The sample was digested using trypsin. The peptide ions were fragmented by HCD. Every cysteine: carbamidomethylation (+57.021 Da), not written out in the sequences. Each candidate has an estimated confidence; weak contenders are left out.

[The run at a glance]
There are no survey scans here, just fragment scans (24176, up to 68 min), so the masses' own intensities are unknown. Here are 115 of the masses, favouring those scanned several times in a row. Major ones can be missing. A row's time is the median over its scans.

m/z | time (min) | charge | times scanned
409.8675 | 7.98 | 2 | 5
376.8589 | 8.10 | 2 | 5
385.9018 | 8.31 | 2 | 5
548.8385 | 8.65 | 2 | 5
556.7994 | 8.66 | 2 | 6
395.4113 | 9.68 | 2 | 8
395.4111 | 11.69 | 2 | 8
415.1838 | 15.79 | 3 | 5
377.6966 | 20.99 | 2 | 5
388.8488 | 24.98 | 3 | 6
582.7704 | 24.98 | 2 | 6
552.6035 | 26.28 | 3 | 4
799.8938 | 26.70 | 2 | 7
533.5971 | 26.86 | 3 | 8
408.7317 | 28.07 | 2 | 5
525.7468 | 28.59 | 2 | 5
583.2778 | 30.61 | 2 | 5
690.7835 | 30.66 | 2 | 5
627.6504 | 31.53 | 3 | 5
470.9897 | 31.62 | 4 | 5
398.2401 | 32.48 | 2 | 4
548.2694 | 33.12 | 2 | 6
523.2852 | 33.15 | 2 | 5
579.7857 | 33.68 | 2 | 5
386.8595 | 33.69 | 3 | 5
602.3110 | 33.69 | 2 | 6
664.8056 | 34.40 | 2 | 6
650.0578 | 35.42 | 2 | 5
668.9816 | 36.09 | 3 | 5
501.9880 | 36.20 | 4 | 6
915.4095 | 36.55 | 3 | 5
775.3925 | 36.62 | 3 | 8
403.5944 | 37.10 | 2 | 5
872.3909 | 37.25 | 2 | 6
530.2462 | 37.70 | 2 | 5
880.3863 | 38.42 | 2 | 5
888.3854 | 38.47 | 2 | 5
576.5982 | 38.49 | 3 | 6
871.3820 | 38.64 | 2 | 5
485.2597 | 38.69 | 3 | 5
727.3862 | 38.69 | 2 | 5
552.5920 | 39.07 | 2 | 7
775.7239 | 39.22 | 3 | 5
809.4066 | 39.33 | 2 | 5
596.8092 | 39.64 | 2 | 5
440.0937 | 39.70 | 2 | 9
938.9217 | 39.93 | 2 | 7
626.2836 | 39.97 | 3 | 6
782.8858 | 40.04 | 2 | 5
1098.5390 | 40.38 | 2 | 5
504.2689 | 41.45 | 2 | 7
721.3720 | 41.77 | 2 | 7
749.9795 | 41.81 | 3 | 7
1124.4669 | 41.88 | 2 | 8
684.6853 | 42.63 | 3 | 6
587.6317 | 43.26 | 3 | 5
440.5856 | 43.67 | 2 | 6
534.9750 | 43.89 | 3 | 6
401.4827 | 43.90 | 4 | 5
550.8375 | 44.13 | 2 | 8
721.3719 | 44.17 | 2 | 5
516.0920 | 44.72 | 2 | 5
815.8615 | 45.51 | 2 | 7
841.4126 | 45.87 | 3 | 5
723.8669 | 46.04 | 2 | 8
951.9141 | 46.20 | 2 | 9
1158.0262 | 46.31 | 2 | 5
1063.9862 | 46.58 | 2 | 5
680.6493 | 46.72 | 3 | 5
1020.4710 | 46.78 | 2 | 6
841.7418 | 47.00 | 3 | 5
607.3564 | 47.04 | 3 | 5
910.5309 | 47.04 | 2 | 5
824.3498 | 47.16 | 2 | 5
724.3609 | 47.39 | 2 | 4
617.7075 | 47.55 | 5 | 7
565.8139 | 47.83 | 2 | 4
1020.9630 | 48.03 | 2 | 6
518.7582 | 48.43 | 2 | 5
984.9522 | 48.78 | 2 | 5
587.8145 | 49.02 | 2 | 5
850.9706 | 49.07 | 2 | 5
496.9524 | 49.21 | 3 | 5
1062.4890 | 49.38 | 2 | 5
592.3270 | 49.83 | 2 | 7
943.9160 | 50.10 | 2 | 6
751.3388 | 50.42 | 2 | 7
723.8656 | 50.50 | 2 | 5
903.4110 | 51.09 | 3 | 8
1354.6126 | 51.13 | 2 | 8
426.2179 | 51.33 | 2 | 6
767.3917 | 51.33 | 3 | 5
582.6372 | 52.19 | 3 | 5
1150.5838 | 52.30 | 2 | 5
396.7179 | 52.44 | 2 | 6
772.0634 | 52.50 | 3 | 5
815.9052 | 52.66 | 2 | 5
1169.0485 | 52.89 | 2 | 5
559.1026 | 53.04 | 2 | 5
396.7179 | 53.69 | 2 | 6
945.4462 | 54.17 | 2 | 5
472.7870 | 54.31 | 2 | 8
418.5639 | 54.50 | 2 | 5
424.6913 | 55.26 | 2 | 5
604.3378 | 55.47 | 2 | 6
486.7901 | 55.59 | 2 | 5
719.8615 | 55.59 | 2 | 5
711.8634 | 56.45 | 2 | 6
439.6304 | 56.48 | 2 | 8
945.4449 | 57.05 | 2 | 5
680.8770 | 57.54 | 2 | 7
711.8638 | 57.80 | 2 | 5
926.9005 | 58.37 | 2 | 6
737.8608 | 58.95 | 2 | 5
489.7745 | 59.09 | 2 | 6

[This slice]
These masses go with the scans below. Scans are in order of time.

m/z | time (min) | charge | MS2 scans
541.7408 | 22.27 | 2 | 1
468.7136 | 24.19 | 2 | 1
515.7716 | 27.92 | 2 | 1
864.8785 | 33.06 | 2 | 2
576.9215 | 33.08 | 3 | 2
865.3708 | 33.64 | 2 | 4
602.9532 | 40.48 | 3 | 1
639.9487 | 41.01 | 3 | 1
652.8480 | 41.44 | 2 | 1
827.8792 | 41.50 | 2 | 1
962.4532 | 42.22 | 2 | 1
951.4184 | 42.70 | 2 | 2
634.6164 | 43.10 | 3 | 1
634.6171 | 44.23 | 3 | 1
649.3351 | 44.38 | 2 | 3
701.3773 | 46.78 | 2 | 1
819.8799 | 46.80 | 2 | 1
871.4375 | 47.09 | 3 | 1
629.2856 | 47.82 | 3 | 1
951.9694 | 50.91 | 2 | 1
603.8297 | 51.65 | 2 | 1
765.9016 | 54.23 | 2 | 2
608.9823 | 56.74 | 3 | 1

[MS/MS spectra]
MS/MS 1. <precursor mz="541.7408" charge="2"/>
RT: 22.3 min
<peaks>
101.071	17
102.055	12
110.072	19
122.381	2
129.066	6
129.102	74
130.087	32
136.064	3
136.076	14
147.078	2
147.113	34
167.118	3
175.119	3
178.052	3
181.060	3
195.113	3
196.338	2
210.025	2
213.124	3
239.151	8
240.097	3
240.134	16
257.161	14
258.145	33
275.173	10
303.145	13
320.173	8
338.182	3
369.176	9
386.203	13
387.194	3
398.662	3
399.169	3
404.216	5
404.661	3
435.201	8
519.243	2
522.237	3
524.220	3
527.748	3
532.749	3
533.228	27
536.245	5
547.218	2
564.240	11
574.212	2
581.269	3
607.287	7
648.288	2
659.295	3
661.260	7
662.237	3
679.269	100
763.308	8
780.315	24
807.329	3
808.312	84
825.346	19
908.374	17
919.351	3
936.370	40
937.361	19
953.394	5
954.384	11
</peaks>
Identified fragments:
mz,ion
147.113,y1 +K
275.173,y2 +Q
404.216,y3 +E
519.243,y4 +D
648.288,y5 +E
763.308,y6 +D
320.173,b2 +YR
435.201,b3 +D
564.240,b4 +E
679.269,b5 +D
808.312,b6 +E
404.661,b6++
936.370,b7 +Q
129.102,y1-H2O
130.087,y1-NH3
257.161,y2-H2O
258.145,y2-NH3
386.203,y3-H2O
387.194,y3-NH3
303.145,b2-NH3
547.218,b4-NH3
661.260,b5-H2O
662.237,b5-NH3
919.351,b7-NH3
536.245,a4
780.315,a6
908.374,a7
533.228,parent-NH3++
101.071,immonium Q
102.055,immonium E
136.076,immonium Y
Suggested sequence: YRDEDEQK
Posterior probability: 0.99

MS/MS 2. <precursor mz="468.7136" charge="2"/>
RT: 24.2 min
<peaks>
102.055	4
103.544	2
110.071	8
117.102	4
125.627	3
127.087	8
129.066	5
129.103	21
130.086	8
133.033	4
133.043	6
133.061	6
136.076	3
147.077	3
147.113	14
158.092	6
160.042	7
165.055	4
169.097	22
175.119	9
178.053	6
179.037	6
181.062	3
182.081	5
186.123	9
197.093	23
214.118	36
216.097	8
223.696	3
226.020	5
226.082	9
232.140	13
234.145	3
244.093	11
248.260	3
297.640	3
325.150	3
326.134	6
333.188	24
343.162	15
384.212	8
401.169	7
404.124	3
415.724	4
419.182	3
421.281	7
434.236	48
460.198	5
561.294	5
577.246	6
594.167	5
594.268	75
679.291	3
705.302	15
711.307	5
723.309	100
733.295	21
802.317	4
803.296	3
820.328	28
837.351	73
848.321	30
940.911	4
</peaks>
Identified fragments:
mz,ion
175.119,y1 +R
232.140,y2 +G
333.188,y3 +T
434.236,y4 +T
594.268,y5 +C
297.640,y5++
723.309,y6 +E
837.351,y7 +N
419.182,y7++
214.118,b2 +VN
343.162,b3 +E
158.092,y1-NH3
577.246,y5-NH3
705.302,y6-H2O
820.328,y7-NH3
197.093,b2-NH3
325.150,b3-H2O
326.134,b3-NH3
186.123,a2
460.198,parent-NH3++
216.097,internal NE-CO
226.082,internal NE-H2O
244.093,internal NE
404.124,internal NEC
102.055,immonium E
133.043,immonium C(cam)
Suggested sequence: VNECTTGR
Posterior probability: 0.99

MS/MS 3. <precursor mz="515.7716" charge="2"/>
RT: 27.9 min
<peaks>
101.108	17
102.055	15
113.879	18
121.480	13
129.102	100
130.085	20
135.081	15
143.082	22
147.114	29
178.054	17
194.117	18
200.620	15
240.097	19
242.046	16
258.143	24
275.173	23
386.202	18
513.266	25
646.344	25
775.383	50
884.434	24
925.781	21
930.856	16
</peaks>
Identified fragments: no assignments
Suggested sequence: unassigned

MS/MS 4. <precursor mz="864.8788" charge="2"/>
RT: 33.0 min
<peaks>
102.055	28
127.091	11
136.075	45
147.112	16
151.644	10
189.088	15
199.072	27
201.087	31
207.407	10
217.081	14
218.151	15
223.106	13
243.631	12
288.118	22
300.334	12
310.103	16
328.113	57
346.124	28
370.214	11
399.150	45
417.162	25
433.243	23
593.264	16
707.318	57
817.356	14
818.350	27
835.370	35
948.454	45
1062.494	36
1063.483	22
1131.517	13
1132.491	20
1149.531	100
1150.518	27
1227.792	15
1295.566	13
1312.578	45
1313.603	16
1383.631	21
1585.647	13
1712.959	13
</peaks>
Identified fragments:
mz,ion
147.112,y1 +K
218.151,y2 +A
433.243,y4 +TN
593.264,y5 +C
707.318,y6 +N
835.370,y7 +Q
948.454,y8 +L
1062.494,y9 +N
1149.531,y10 +S
1312.578,y11 +Y
1383.631,y12 +A
217.081,b2 +ES
346.124,b3 +E
417.162,b4 +A
817.356,y7-H2O
818.350,y7-NH3
1131.517,y10-H2O
1132.491,y10-NH3
1295.566,y11-NH3
199.072,b2-H2O
328.113,b3-H2O
399.150,b4-H2O
102.055,a1
189.088,a2
201.087,internal EA
288.118,internal SEA
136.075,immonium Y
Suggested sequence: ESEAYSNLQNCTNAK
Posterior probability: 0.99

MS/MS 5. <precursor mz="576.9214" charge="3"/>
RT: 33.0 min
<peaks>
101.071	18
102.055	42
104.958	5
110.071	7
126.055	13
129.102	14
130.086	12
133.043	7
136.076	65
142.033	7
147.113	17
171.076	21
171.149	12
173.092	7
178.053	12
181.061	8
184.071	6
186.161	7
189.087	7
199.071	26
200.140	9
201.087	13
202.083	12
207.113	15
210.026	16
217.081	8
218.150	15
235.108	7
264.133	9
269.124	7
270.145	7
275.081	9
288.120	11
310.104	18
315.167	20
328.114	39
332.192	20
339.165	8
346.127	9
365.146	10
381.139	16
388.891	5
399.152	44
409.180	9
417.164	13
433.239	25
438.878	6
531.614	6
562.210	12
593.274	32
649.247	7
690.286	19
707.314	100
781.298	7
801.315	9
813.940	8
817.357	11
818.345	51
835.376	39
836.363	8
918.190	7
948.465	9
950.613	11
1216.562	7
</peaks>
The same neutral mass as scan 4, at another charge and at about the same time. The peaks in common include that scan's b4, y1, y2, y4, y5, y6, y7 and y8.
Identified fragments:
mz,ion
147.113,y1 +K
218.150,y2 +A
332.192,y3 +N
433.239,y4 +T
593.274,y5 +C
707.314,y6 +N
835.376,y7 +Q
948.465,y8 +L
217.081,b2 +ES
346.127,b3 +E
417.164,b4 +A
781.298,b7 +YSN
129.102,y1-H2O
130.086,y1-NH3
200.140,y2-H2O
315.167,y3-NH3
690.286,y6-NH3
817.357,y7-H2O
818.345,y7-NH3
409.180,y7-H2O++
199.071,b2-H2O
328.114,b3-H2O
399.152,b4-H2O
562.210,b5-H2O
649.247,b6-H2O
102.055,a1
189.087,a2
173.092,internal EA-CO
184.071,internal SN-H2O
201.087,internal EA
202.083,internal SN
207.113,internal AY-CO
235.108,internal AY
275.081,internal NC
288.120,internal SEA
365.146,internal YSN
101.071,immonium Q
133.043,immonium C(cam)
136.076,immonium Y
Suggested sequence: ESEAYSNLQNCTNAK
Posterior probability: 0.99

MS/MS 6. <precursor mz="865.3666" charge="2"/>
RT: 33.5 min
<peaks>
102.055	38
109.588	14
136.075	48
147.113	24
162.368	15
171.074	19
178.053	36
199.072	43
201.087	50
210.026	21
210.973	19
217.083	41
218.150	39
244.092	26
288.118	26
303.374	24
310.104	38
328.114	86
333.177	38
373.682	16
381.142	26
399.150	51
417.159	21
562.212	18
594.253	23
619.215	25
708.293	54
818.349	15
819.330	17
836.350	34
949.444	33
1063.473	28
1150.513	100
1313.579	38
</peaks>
Against scan 4, this peptide measures about 0.98 Da heavier. The peaks in common include scan 4's b2, b4, y1 and y2. Moved by the same mass: scan 4's y5 to 594.253, y6 to 708.293, y7 to 836.350, y8 to 949.444, y9 to 1063.473.
Identified fragments:
mz,ion
147.113,y1 +K
218.150,y2 +A
333.177,y3 +N[Deamidated]
594.253,y5 +CT
708.293,y6 +N
836.350,y7 +Q
949.444,y8 +L
1063.473,y9 +N
1150.513,y10 +S
1313.579,y11 +Y
217.083,b2 +ES
417.159,b4 +EA
818.349,y7-H2O
819.330,y7-NH3
199.072,b2-H2O
328.114,b3-H2O
399.150,b4-H2O
562.212,b5-H2O
102.055,a1
201.087,internal EA
288.118,internal SEA
136.075,immonium Y
Suggested sequence: ESEAYSNLQNCTN[Deamidated]AK
Posterior probability: 0.98

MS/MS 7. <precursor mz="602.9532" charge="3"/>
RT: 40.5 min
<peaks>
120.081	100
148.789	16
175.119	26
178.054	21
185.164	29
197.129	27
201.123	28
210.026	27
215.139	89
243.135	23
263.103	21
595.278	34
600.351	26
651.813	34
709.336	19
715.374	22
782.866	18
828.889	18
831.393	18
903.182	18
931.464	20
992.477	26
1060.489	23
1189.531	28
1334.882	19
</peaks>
Identified fragments:
mz,ion
175.119,y1 +R
931.464,y7
1060.489,y8 +E
1189.531,y9 +E
595.278,y9++
651.813,y10++ +L
709.336,y11++ +D
782.866,y12++ +F
243.135,b2 +EI
215.139,a2
263.103,internal FD
120.081,immonium F
Suggested sequence: EIFDLEENEQQKER
Posterior probability: 0.99

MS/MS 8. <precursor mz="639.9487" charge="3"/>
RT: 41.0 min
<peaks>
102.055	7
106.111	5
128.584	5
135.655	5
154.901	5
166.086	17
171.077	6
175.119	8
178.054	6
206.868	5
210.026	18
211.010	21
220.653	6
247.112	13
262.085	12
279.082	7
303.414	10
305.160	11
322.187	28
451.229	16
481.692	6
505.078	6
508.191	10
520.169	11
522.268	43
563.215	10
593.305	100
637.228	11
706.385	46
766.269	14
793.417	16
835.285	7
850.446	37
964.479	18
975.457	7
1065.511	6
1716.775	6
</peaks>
Identified fragments:
mz,ion
175.119,y1 +R
322.187,y2 +F
451.229,y3 +E
522.268,y4 +A
593.305,y5 +A
706.385,y6 +L
793.417,y7 +S
850.446,y8 +G
964.479,y9 +N
247.112,b2 +VM[Oxidation]
508.191,b4 +NM[Oxidation]
637.228,b5 +E
766.269,b6 +E
305.160,y2-NH3
835.285,b7-H2O
262.085,internal M[Oxidation]N
520.169,internal NM[Oxidation]EE
102.055,immonium E
Suggested sequence: VM[Oxidation]NM[Oxidation]EESTNGSLAAEFR
Posterior probability: 0.99

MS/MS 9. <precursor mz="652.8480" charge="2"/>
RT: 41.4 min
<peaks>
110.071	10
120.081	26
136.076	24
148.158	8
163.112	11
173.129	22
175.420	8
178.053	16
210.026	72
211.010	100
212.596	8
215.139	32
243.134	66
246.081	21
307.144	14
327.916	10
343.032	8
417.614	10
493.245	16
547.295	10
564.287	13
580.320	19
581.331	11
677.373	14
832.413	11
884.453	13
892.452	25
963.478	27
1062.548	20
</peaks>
Identified fragments:
mz,ion
307.144,y2 +CK
493.245,y4 +SV
564.287,y5 +A
677.373,y6 +I
892.452,y8 +SQ
963.478,y9 +A
1062.548,y10 +V
243.134,b2 +IE
215.139,a2
Suggested sequence: IEVASQIASVCK
Posterior probability: 0.99

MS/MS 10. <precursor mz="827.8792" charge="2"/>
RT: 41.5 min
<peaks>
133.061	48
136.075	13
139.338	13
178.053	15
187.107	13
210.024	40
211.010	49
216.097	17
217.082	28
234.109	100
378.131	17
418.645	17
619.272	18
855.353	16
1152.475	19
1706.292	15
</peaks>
Identified fragments:
mz,ion
133.061,y1 +N
234.109,y2 +T
378.131,b3 +TEM[Oxidation]
619.272,b5 +LQ
1152.475,b10
216.097,y2-H2O
217.082,y2-NH3
Suggested sequence: TEM[Oxidation]LQETTSDVAVTN
Posterior probability: 0.90

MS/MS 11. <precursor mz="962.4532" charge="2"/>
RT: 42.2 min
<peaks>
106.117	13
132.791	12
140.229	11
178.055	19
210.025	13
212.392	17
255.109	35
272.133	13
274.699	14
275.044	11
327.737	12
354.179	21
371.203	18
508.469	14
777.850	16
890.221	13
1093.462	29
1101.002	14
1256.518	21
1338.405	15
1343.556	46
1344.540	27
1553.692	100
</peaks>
Identified fragments:
mz,ion
1093.462,y9
1256.518,y10 +Y
1343.556,y11 +S
1553.692,y13 +PI
272.133,b2 +RN[Deamidated]
371.203,b3 +V
255.109,b2-NH3
354.179,b3-NH3
Suggested sequence: RN[Deamidated]VPISYSTDEDEIER
Posterior probability: 0.70

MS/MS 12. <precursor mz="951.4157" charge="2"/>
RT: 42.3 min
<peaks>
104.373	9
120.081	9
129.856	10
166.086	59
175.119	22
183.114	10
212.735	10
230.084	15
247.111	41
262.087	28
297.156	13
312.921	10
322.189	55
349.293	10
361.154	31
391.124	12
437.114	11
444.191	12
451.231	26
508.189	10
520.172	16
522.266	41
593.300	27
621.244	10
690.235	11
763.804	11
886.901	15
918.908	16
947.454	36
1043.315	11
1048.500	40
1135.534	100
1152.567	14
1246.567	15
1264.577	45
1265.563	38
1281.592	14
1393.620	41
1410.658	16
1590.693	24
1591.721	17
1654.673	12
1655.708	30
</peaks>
Relative to scan 8, the neutral mass is about 16.01 Da lighter. The peaks in common include that scan's b2, y1, y2, y3, y4 and y5.
Identified fragments:
mz,ion
175.119,y1 +R
322.189,y2 +F
451.231,y3 +E
522.266,y4 +A
593.300,y5 +A
1152.567,y11
1281.592,y12 +E
1410.658,y13 +E
1655.708,y15 +NM
247.111,b2 +VM[Oxidation]
361.154,b3 +N
621.244,b5 +ME
947.454,y9-NH3
1048.500,y10-NH3
1135.534,y11-NH3
1264.577,y12-NH3
1393.620,y13-NH3
183.114,b2-CH4SO
297.156,b3-CH4SO
262.087,internal M[Oxidation]N
120.081,immonium F
Suggested sequence: VM[Oxidation]NMEESTNGSLAAEFR
Posterior probability: 0.90

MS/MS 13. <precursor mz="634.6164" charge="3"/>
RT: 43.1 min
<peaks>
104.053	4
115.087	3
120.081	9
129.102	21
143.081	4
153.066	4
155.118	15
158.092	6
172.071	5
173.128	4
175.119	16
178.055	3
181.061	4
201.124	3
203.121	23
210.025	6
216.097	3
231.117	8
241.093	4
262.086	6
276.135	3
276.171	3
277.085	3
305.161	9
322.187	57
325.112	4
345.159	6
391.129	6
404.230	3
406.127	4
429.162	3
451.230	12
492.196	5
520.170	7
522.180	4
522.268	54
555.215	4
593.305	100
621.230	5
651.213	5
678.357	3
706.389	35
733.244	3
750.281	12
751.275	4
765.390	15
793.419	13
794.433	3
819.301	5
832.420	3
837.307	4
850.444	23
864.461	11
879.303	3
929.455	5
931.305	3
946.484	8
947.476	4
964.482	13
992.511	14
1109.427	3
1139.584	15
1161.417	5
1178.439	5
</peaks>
Same neutral mass as scan 12, at another charge. A modification may sit on another residue here, which would move the fragments between the two sites. Shared peaks include scan 12's y1, y2, y3, y4 and y5.
Identified fragments:
mz,ion
175.119,y1 +R
322.187,y2 +F
451.230,y3 +E
522.268,y4 +A
593.305,y5 +A
706.389,y6 +L
793.419,y7 +S
850.444,y8 +G
964.482,y9 +N
231.117,b2 +VM
345.159,b3 +N
492.196,b4 +M[Oxidation]
750.281,b6 +EE
837.307,b7 +S
1109.427,b10 +TNG
158.092,y1-NH3
305.161,y2-NH3
946.484,y9-H2O
819.301,b7-H2O
1178.439,b11-H2O
203.121,a2
115.087,internal AA-CO
143.081,internal AA
172.071,internal NG
173.128,internal SL-CO
201.124,internal SL
216.097,internal TN
262.086,internal NM[Oxidation]
277.085,internal M[Oxidation]E
391.129,internal NM[Oxidation]E
406.127,internal M[Oxidation]EE
520.170,internal NM[Oxidation]EE
104.053,immonium M
120.081,immonium F
Suggested sequence: VMNM[Oxidation]EESTNGSLAAEFR
Posterior probability: 0.99

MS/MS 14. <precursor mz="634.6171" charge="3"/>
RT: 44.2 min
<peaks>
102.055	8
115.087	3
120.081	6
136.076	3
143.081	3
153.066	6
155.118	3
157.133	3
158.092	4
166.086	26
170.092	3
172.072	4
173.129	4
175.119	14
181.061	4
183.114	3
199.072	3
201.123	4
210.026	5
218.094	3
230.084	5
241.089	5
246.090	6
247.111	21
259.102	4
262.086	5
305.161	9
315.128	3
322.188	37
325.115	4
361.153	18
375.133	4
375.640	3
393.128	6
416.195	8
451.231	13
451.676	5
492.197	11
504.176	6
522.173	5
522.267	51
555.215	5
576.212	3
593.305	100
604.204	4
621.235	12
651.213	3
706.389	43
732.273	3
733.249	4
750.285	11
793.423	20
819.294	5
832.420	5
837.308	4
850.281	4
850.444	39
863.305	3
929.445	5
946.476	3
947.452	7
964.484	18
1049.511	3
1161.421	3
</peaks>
Same precursor as scan 13. A modification may sit on another residue here, which would move the fragments between the two sites. The peaks in common include that scan's y2, y3, y4, y5, y6, y7, y8 and y9.
Identified fragments:
mz,ion
175.119,y1 +R
322.188,y2 +F
451.231,y3 +E
522.267,y4 +A
593.305,y5 +A
706.389,y6 +L
793.423,y7 +S
850.444,y8 +G
964.484,y9 +N
247.111,b2 +VM[Oxidation]
361.153,b3 +N
492.197,b4 +M
621.235,b5 +E
750.285,b6 +E
837.308,b7 +S
158.092,y1-NH3
305.161,y2-NH3
946.476,y9-H2O
947.452,y9-NH3
183.114,b2-CH4SO
604.204,b5-NH3
732.273,b6-H2O
733.249,b6-NH3
819.294,b7-H2O
115.087,internal AA-CO
143.081,internal AA
172.072,internal NG
173.129,internal SL-CO
201.123,internal SL
218.094,internal NM-CO
246.090,internal NM
259.102,internal NGS
262.086,internal M[Oxidation]N
375.133,internal NME
393.128,internal M[Oxidation]NM
504.176,internal NMEE
102.055,immonium E
120.081,immonium F
Suggested sequence: VM[Oxidation]NMEESTNGSLAAEFR
Posterior probability: 0.99

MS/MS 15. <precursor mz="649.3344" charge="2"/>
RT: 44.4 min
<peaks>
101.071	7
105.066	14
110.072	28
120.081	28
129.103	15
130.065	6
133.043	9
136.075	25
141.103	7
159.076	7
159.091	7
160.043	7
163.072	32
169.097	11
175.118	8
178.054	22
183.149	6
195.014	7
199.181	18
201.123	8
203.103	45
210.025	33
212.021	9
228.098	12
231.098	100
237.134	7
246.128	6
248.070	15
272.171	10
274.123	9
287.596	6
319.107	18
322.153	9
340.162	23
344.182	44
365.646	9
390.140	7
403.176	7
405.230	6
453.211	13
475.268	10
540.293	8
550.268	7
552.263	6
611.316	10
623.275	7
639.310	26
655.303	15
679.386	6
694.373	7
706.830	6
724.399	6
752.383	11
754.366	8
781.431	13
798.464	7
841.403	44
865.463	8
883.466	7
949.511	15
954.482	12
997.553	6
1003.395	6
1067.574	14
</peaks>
Identified fragments: no assignments
Suggested sequence: no peptide assigned

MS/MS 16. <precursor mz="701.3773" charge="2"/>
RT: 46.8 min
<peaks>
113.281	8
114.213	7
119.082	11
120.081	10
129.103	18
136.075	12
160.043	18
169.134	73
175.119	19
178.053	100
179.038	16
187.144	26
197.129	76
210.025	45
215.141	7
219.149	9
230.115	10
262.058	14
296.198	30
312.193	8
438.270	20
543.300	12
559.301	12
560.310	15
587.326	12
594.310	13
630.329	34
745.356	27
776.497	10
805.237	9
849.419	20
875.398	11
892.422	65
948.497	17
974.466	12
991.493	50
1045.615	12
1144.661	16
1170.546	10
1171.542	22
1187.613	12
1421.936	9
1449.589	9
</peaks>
Identified fragments:
mz,ion
175.119,y1 +R
543.300,y4 +PR[Deamidated]N
630.329,y5 +S
745.356,y6 +D
892.422,y7 +F
991.493,y8 +V
1187.613,y10 +PV
594.310,y10++
215.141,b2 +TL
312.193,b3 +P
875.398,y7-NH3
974.466,y8-NH3
197.129,b2-H2O
187.144,a2
296.198,internal PVV
120.081,immonium F
Suggested sequence: TLPVVFDSPR[Deamidated]NR
Posterior probability: 0.99

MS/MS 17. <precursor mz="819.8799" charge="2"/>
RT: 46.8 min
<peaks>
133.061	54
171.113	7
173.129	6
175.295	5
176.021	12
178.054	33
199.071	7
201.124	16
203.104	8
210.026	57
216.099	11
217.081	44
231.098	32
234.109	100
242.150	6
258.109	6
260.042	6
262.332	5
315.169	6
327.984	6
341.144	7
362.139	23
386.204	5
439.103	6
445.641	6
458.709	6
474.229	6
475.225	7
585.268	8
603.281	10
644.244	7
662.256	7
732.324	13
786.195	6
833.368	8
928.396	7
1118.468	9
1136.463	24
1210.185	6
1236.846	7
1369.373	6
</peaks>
Compared with scan 10, this peptide measures about 16.00 Da lighter. Recurring here: scan 10's y1 and y2. Shifted by that mass: that scan's b3 to 362.139, b5 to 603.281.
Identified fragments:
mz,ion
133.061,y1 +N
234.109,y2 +T
231.098,b2 +TE
362.139,b3 +M
475.225,b4 +L
603.281,b5 +Q
732.324,b6 +E
833.368,b7 +T
216.099,y2-H2O
217.081,y2-NH3
315.169,y3-H2O
386.204,y4-H2O
585.268,b5-H2O
1118.468,b10-H2O
203.104,a2
171.113,internal VA
173.129,internal VT-CO
201.124,internal VT
242.150,internal LQ
258.109,internal QE
Suggested sequence: TEMLQETTSDVAVTN
Posterior probability: 0.99

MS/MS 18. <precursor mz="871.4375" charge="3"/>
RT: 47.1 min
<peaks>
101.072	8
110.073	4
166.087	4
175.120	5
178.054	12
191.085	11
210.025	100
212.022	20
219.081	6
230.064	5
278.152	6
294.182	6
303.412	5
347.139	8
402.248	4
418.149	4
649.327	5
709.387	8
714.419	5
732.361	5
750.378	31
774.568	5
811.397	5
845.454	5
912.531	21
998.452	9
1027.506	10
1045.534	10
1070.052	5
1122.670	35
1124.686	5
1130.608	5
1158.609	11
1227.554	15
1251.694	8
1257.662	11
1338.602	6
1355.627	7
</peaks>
Identified fragments:
mz,ion
294.182,y2 +FK
709.387,y7
998.452,y9 +CE
1227.554,y11 +TQ
1355.627,y12 +Q
649.327,b5
750.378,b6 +T
1045.534,b9 +PPT
1158.609,b10 +L
1257.662,b11 +V
1338.602,y12-NH3
732.361,b6-H2O
1027.506,b9-H2O
101.072,immonium Q
Suggested sequence: RYTEVTPPTLVQTQCEGGSTLFK
Posterior probability: 0.90

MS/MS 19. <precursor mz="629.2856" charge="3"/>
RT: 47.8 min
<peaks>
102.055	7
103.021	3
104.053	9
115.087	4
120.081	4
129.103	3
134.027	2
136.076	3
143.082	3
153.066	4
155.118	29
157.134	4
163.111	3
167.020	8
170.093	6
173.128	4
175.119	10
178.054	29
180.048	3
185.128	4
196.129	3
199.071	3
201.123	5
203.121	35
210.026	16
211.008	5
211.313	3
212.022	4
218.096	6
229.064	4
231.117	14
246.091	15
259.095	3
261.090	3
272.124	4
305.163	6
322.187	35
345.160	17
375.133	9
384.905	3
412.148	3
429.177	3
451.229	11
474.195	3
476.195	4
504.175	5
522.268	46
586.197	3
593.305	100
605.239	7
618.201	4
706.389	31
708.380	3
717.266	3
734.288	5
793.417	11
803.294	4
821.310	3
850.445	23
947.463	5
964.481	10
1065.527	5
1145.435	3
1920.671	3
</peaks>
Against scan 12, the neutral mass is about 15.98 Da lighter. The peaks in common include scan 12's y1, y2, y3, y4 and y5.
Identified fragments:
mz,ion
175.119,y1 +R
322.187,y2 +F
451.229,y3 +E
522.268,y4 +A
593.305,y5 +A
706.389,y6 +L
793.417,y7 +S
850.445,y8 +G
964.481,y9 +N
1065.527,y10 +T
231.117,b2 +VM
345.160,b3 +N
476.195,b4 +M
605.239,b5 +E
734.288,b6 +E
821.310,b7 +S
305.163,y2-NH3
947.463,y9-NH3
717.266,b6-NH3
803.294,b7-H2O
203.121,a2
115.087,internal AA-CO
143.082,internal AA
157.134,internal LA-CO
173.128,internal SL-CO
185.128,internal LA
201.123,internal SL
218.096,internal MN-CO
246.091,internal MN
261.090,internal ME
272.124,internal AAE
375.133,internal NME
504.175,internal NMEE
102.055,immonium E
104.053,immonium M
120.081,immonium F
Suggested sequence: VMNMEESTNGSLAAEFR
Posterior probability: 0.99

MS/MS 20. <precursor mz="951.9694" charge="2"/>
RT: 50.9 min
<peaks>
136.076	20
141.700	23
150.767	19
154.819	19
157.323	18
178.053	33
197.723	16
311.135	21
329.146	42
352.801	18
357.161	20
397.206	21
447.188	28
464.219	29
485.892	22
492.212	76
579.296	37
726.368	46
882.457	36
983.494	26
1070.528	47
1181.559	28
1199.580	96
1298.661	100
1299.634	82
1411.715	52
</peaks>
Identified fragments:
mz,ion
579.296,y5
726.368,y6 +F
882.457,y8 +GV
983.494,y9 +T
1070.528,y10 +S
1199.580,y11 +E
1298.661,y12 +V
1411.715,y13 +I
329.146,b4
492.212,b5 +Y
1181.559,y11-H2O
311.135,b4-H2O
136.076,immonium Y
Suggested sequence: AGAEYIVESTGVFTTTEK
Posterior probability: 0.99

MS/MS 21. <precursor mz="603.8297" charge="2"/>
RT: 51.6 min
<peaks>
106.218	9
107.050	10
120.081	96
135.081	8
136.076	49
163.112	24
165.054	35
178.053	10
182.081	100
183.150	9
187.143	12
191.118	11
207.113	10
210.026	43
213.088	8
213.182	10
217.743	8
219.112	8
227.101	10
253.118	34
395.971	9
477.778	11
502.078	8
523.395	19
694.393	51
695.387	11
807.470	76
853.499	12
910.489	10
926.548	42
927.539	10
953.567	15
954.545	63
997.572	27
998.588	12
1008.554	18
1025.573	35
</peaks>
Identified fragments:
mz,ion
182.081,y1 +Y
253.118,y2 +A
1008.554,y8
694.393,b6
807.470,b7 +L
954.545,b8 +F
477.778,b8++
1025.573,b9 +A
926.548,a8
191.118,internal FA-CO
219.112,internal FA
227.101,internal PE
120.081,immonium F
136.076,immonium Y
Suggested sequence: TPLRPELFAY
Posterior probability: 0.99

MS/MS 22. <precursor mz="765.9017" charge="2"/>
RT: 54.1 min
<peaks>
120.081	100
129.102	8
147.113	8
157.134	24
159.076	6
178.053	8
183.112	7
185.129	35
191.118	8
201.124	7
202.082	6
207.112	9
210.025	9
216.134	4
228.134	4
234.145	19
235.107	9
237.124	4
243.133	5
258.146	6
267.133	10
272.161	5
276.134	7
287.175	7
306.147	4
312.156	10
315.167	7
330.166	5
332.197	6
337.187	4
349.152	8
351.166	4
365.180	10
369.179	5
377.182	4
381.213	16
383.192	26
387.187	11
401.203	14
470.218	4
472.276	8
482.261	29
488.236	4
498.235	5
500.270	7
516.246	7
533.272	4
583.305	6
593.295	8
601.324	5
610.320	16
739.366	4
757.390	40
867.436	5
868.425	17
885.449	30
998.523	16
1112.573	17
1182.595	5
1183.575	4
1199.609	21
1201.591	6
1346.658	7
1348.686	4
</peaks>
Identified fragments:
mz,ion
147.113,y1 +K
234.145,y2 +S
381.213,y3 +F
482.261,y4 +T
610.320,y5 +Q
757.390,y6 +F
885.449,y7 +Q
998.523,y8 +L
1112.573,y9 +N
1199.609,y10 +S
185.129,b2 +LA
332.197,b3 +F
533.272,b5 +SN
129.102,y1-H2O
216.134,y2-H2O
593.295,y5-NH3
867.436,y7-H2O
868.425,y7-NH3
516.246,b5-NH3
157.134,a2
202.082,internal SN
207.112,internal FS-CO
228.134,internal NL
235.107,internal FS
276.134,internal QF
306.147,internal AFS
315.167,internal SNL
349.152,internal FSN
377.182,internal FQT
120.081,immonium F
Suggested sequence: LAFSNLQFQTFSK
Posterior probability: 0.99

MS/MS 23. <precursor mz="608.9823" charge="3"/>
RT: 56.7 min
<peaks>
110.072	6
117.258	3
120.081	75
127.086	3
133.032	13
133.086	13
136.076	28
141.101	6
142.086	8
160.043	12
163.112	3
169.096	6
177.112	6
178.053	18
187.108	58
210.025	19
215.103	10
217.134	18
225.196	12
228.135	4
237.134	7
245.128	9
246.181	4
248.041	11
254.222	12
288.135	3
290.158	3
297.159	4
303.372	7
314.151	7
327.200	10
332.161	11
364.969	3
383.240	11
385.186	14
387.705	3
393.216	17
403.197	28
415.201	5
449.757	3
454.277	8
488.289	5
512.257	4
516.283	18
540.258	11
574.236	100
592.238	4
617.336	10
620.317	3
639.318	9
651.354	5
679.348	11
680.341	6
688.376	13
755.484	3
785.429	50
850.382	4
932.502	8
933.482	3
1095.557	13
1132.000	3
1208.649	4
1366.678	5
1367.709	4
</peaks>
Identified fragments:
mz,ion
246.181,y2 +VK
383.240,y3 +H
454.277,y4 +A
617.336,y5 +Y
688.376,y6 +A
785.429,y7 +P
393.216,y7++
932.502,y8 +F
1095.557,y9 +Y
1208.649,y10 +I
215.103,b2 +DV
187.108,a2
314.151,internal PFS-H2O
332.161,internal PFS
403.197,internal PFSA
516.283,internal PFSAI
540.258,internal PAYAH
679.348,internal PFSAIY
110.072,immonium H
120.081,immonium F
136.076,immonium Y
Suggested sequence: DVPFSAIYFPAYAHVK
Posterior probability: 0.99

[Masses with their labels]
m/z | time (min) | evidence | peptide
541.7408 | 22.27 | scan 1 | YRDEDEQK
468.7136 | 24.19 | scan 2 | VNECTTGR
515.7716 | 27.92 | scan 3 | unknown
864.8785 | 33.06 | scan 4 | ESEAYSNLQNCTNAK
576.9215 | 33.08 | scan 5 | ESEAYSNLQNCTNAK
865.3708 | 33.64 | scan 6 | ESEAYSNLQNCTN[Deamidated]AK
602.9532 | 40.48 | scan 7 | EIFDLEENEQQKER
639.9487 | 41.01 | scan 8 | VM[Oxidation]NM[Oxidation]EESTNGSLAAEFR
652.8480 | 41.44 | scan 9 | IEVASQIASVCK
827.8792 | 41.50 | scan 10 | TEM[Oxidation]LQETTSDVAVTN
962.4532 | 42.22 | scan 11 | RN[Deamidated]VPISYSTDEDEIER (uncertain)
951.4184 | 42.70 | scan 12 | VM[Oxidation]NMEESTNGSLAAEFR
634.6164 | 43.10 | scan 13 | VMNM[Oxidation]EESTNGSLAAEFR
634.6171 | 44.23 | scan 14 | VM[Oxidation]NMEESTNGSLAAEFR
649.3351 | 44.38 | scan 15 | unknown
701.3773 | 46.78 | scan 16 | TLPVVFDSPR[Deamidated]NR
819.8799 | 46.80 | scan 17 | TEMLQETTSDVAVTN
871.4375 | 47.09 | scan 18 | RYTEVTPPTLVQTQCEGGSTLFK
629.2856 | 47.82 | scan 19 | VMNMEESTNGSLAAEFR
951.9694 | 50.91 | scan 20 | AGAEYIVESTGVFTTTEK
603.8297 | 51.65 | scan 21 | TPLRPELFAY
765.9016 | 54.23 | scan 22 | LAFSNLQFQTFSK
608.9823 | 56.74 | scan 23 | DVPFSAIYFPAYAHVK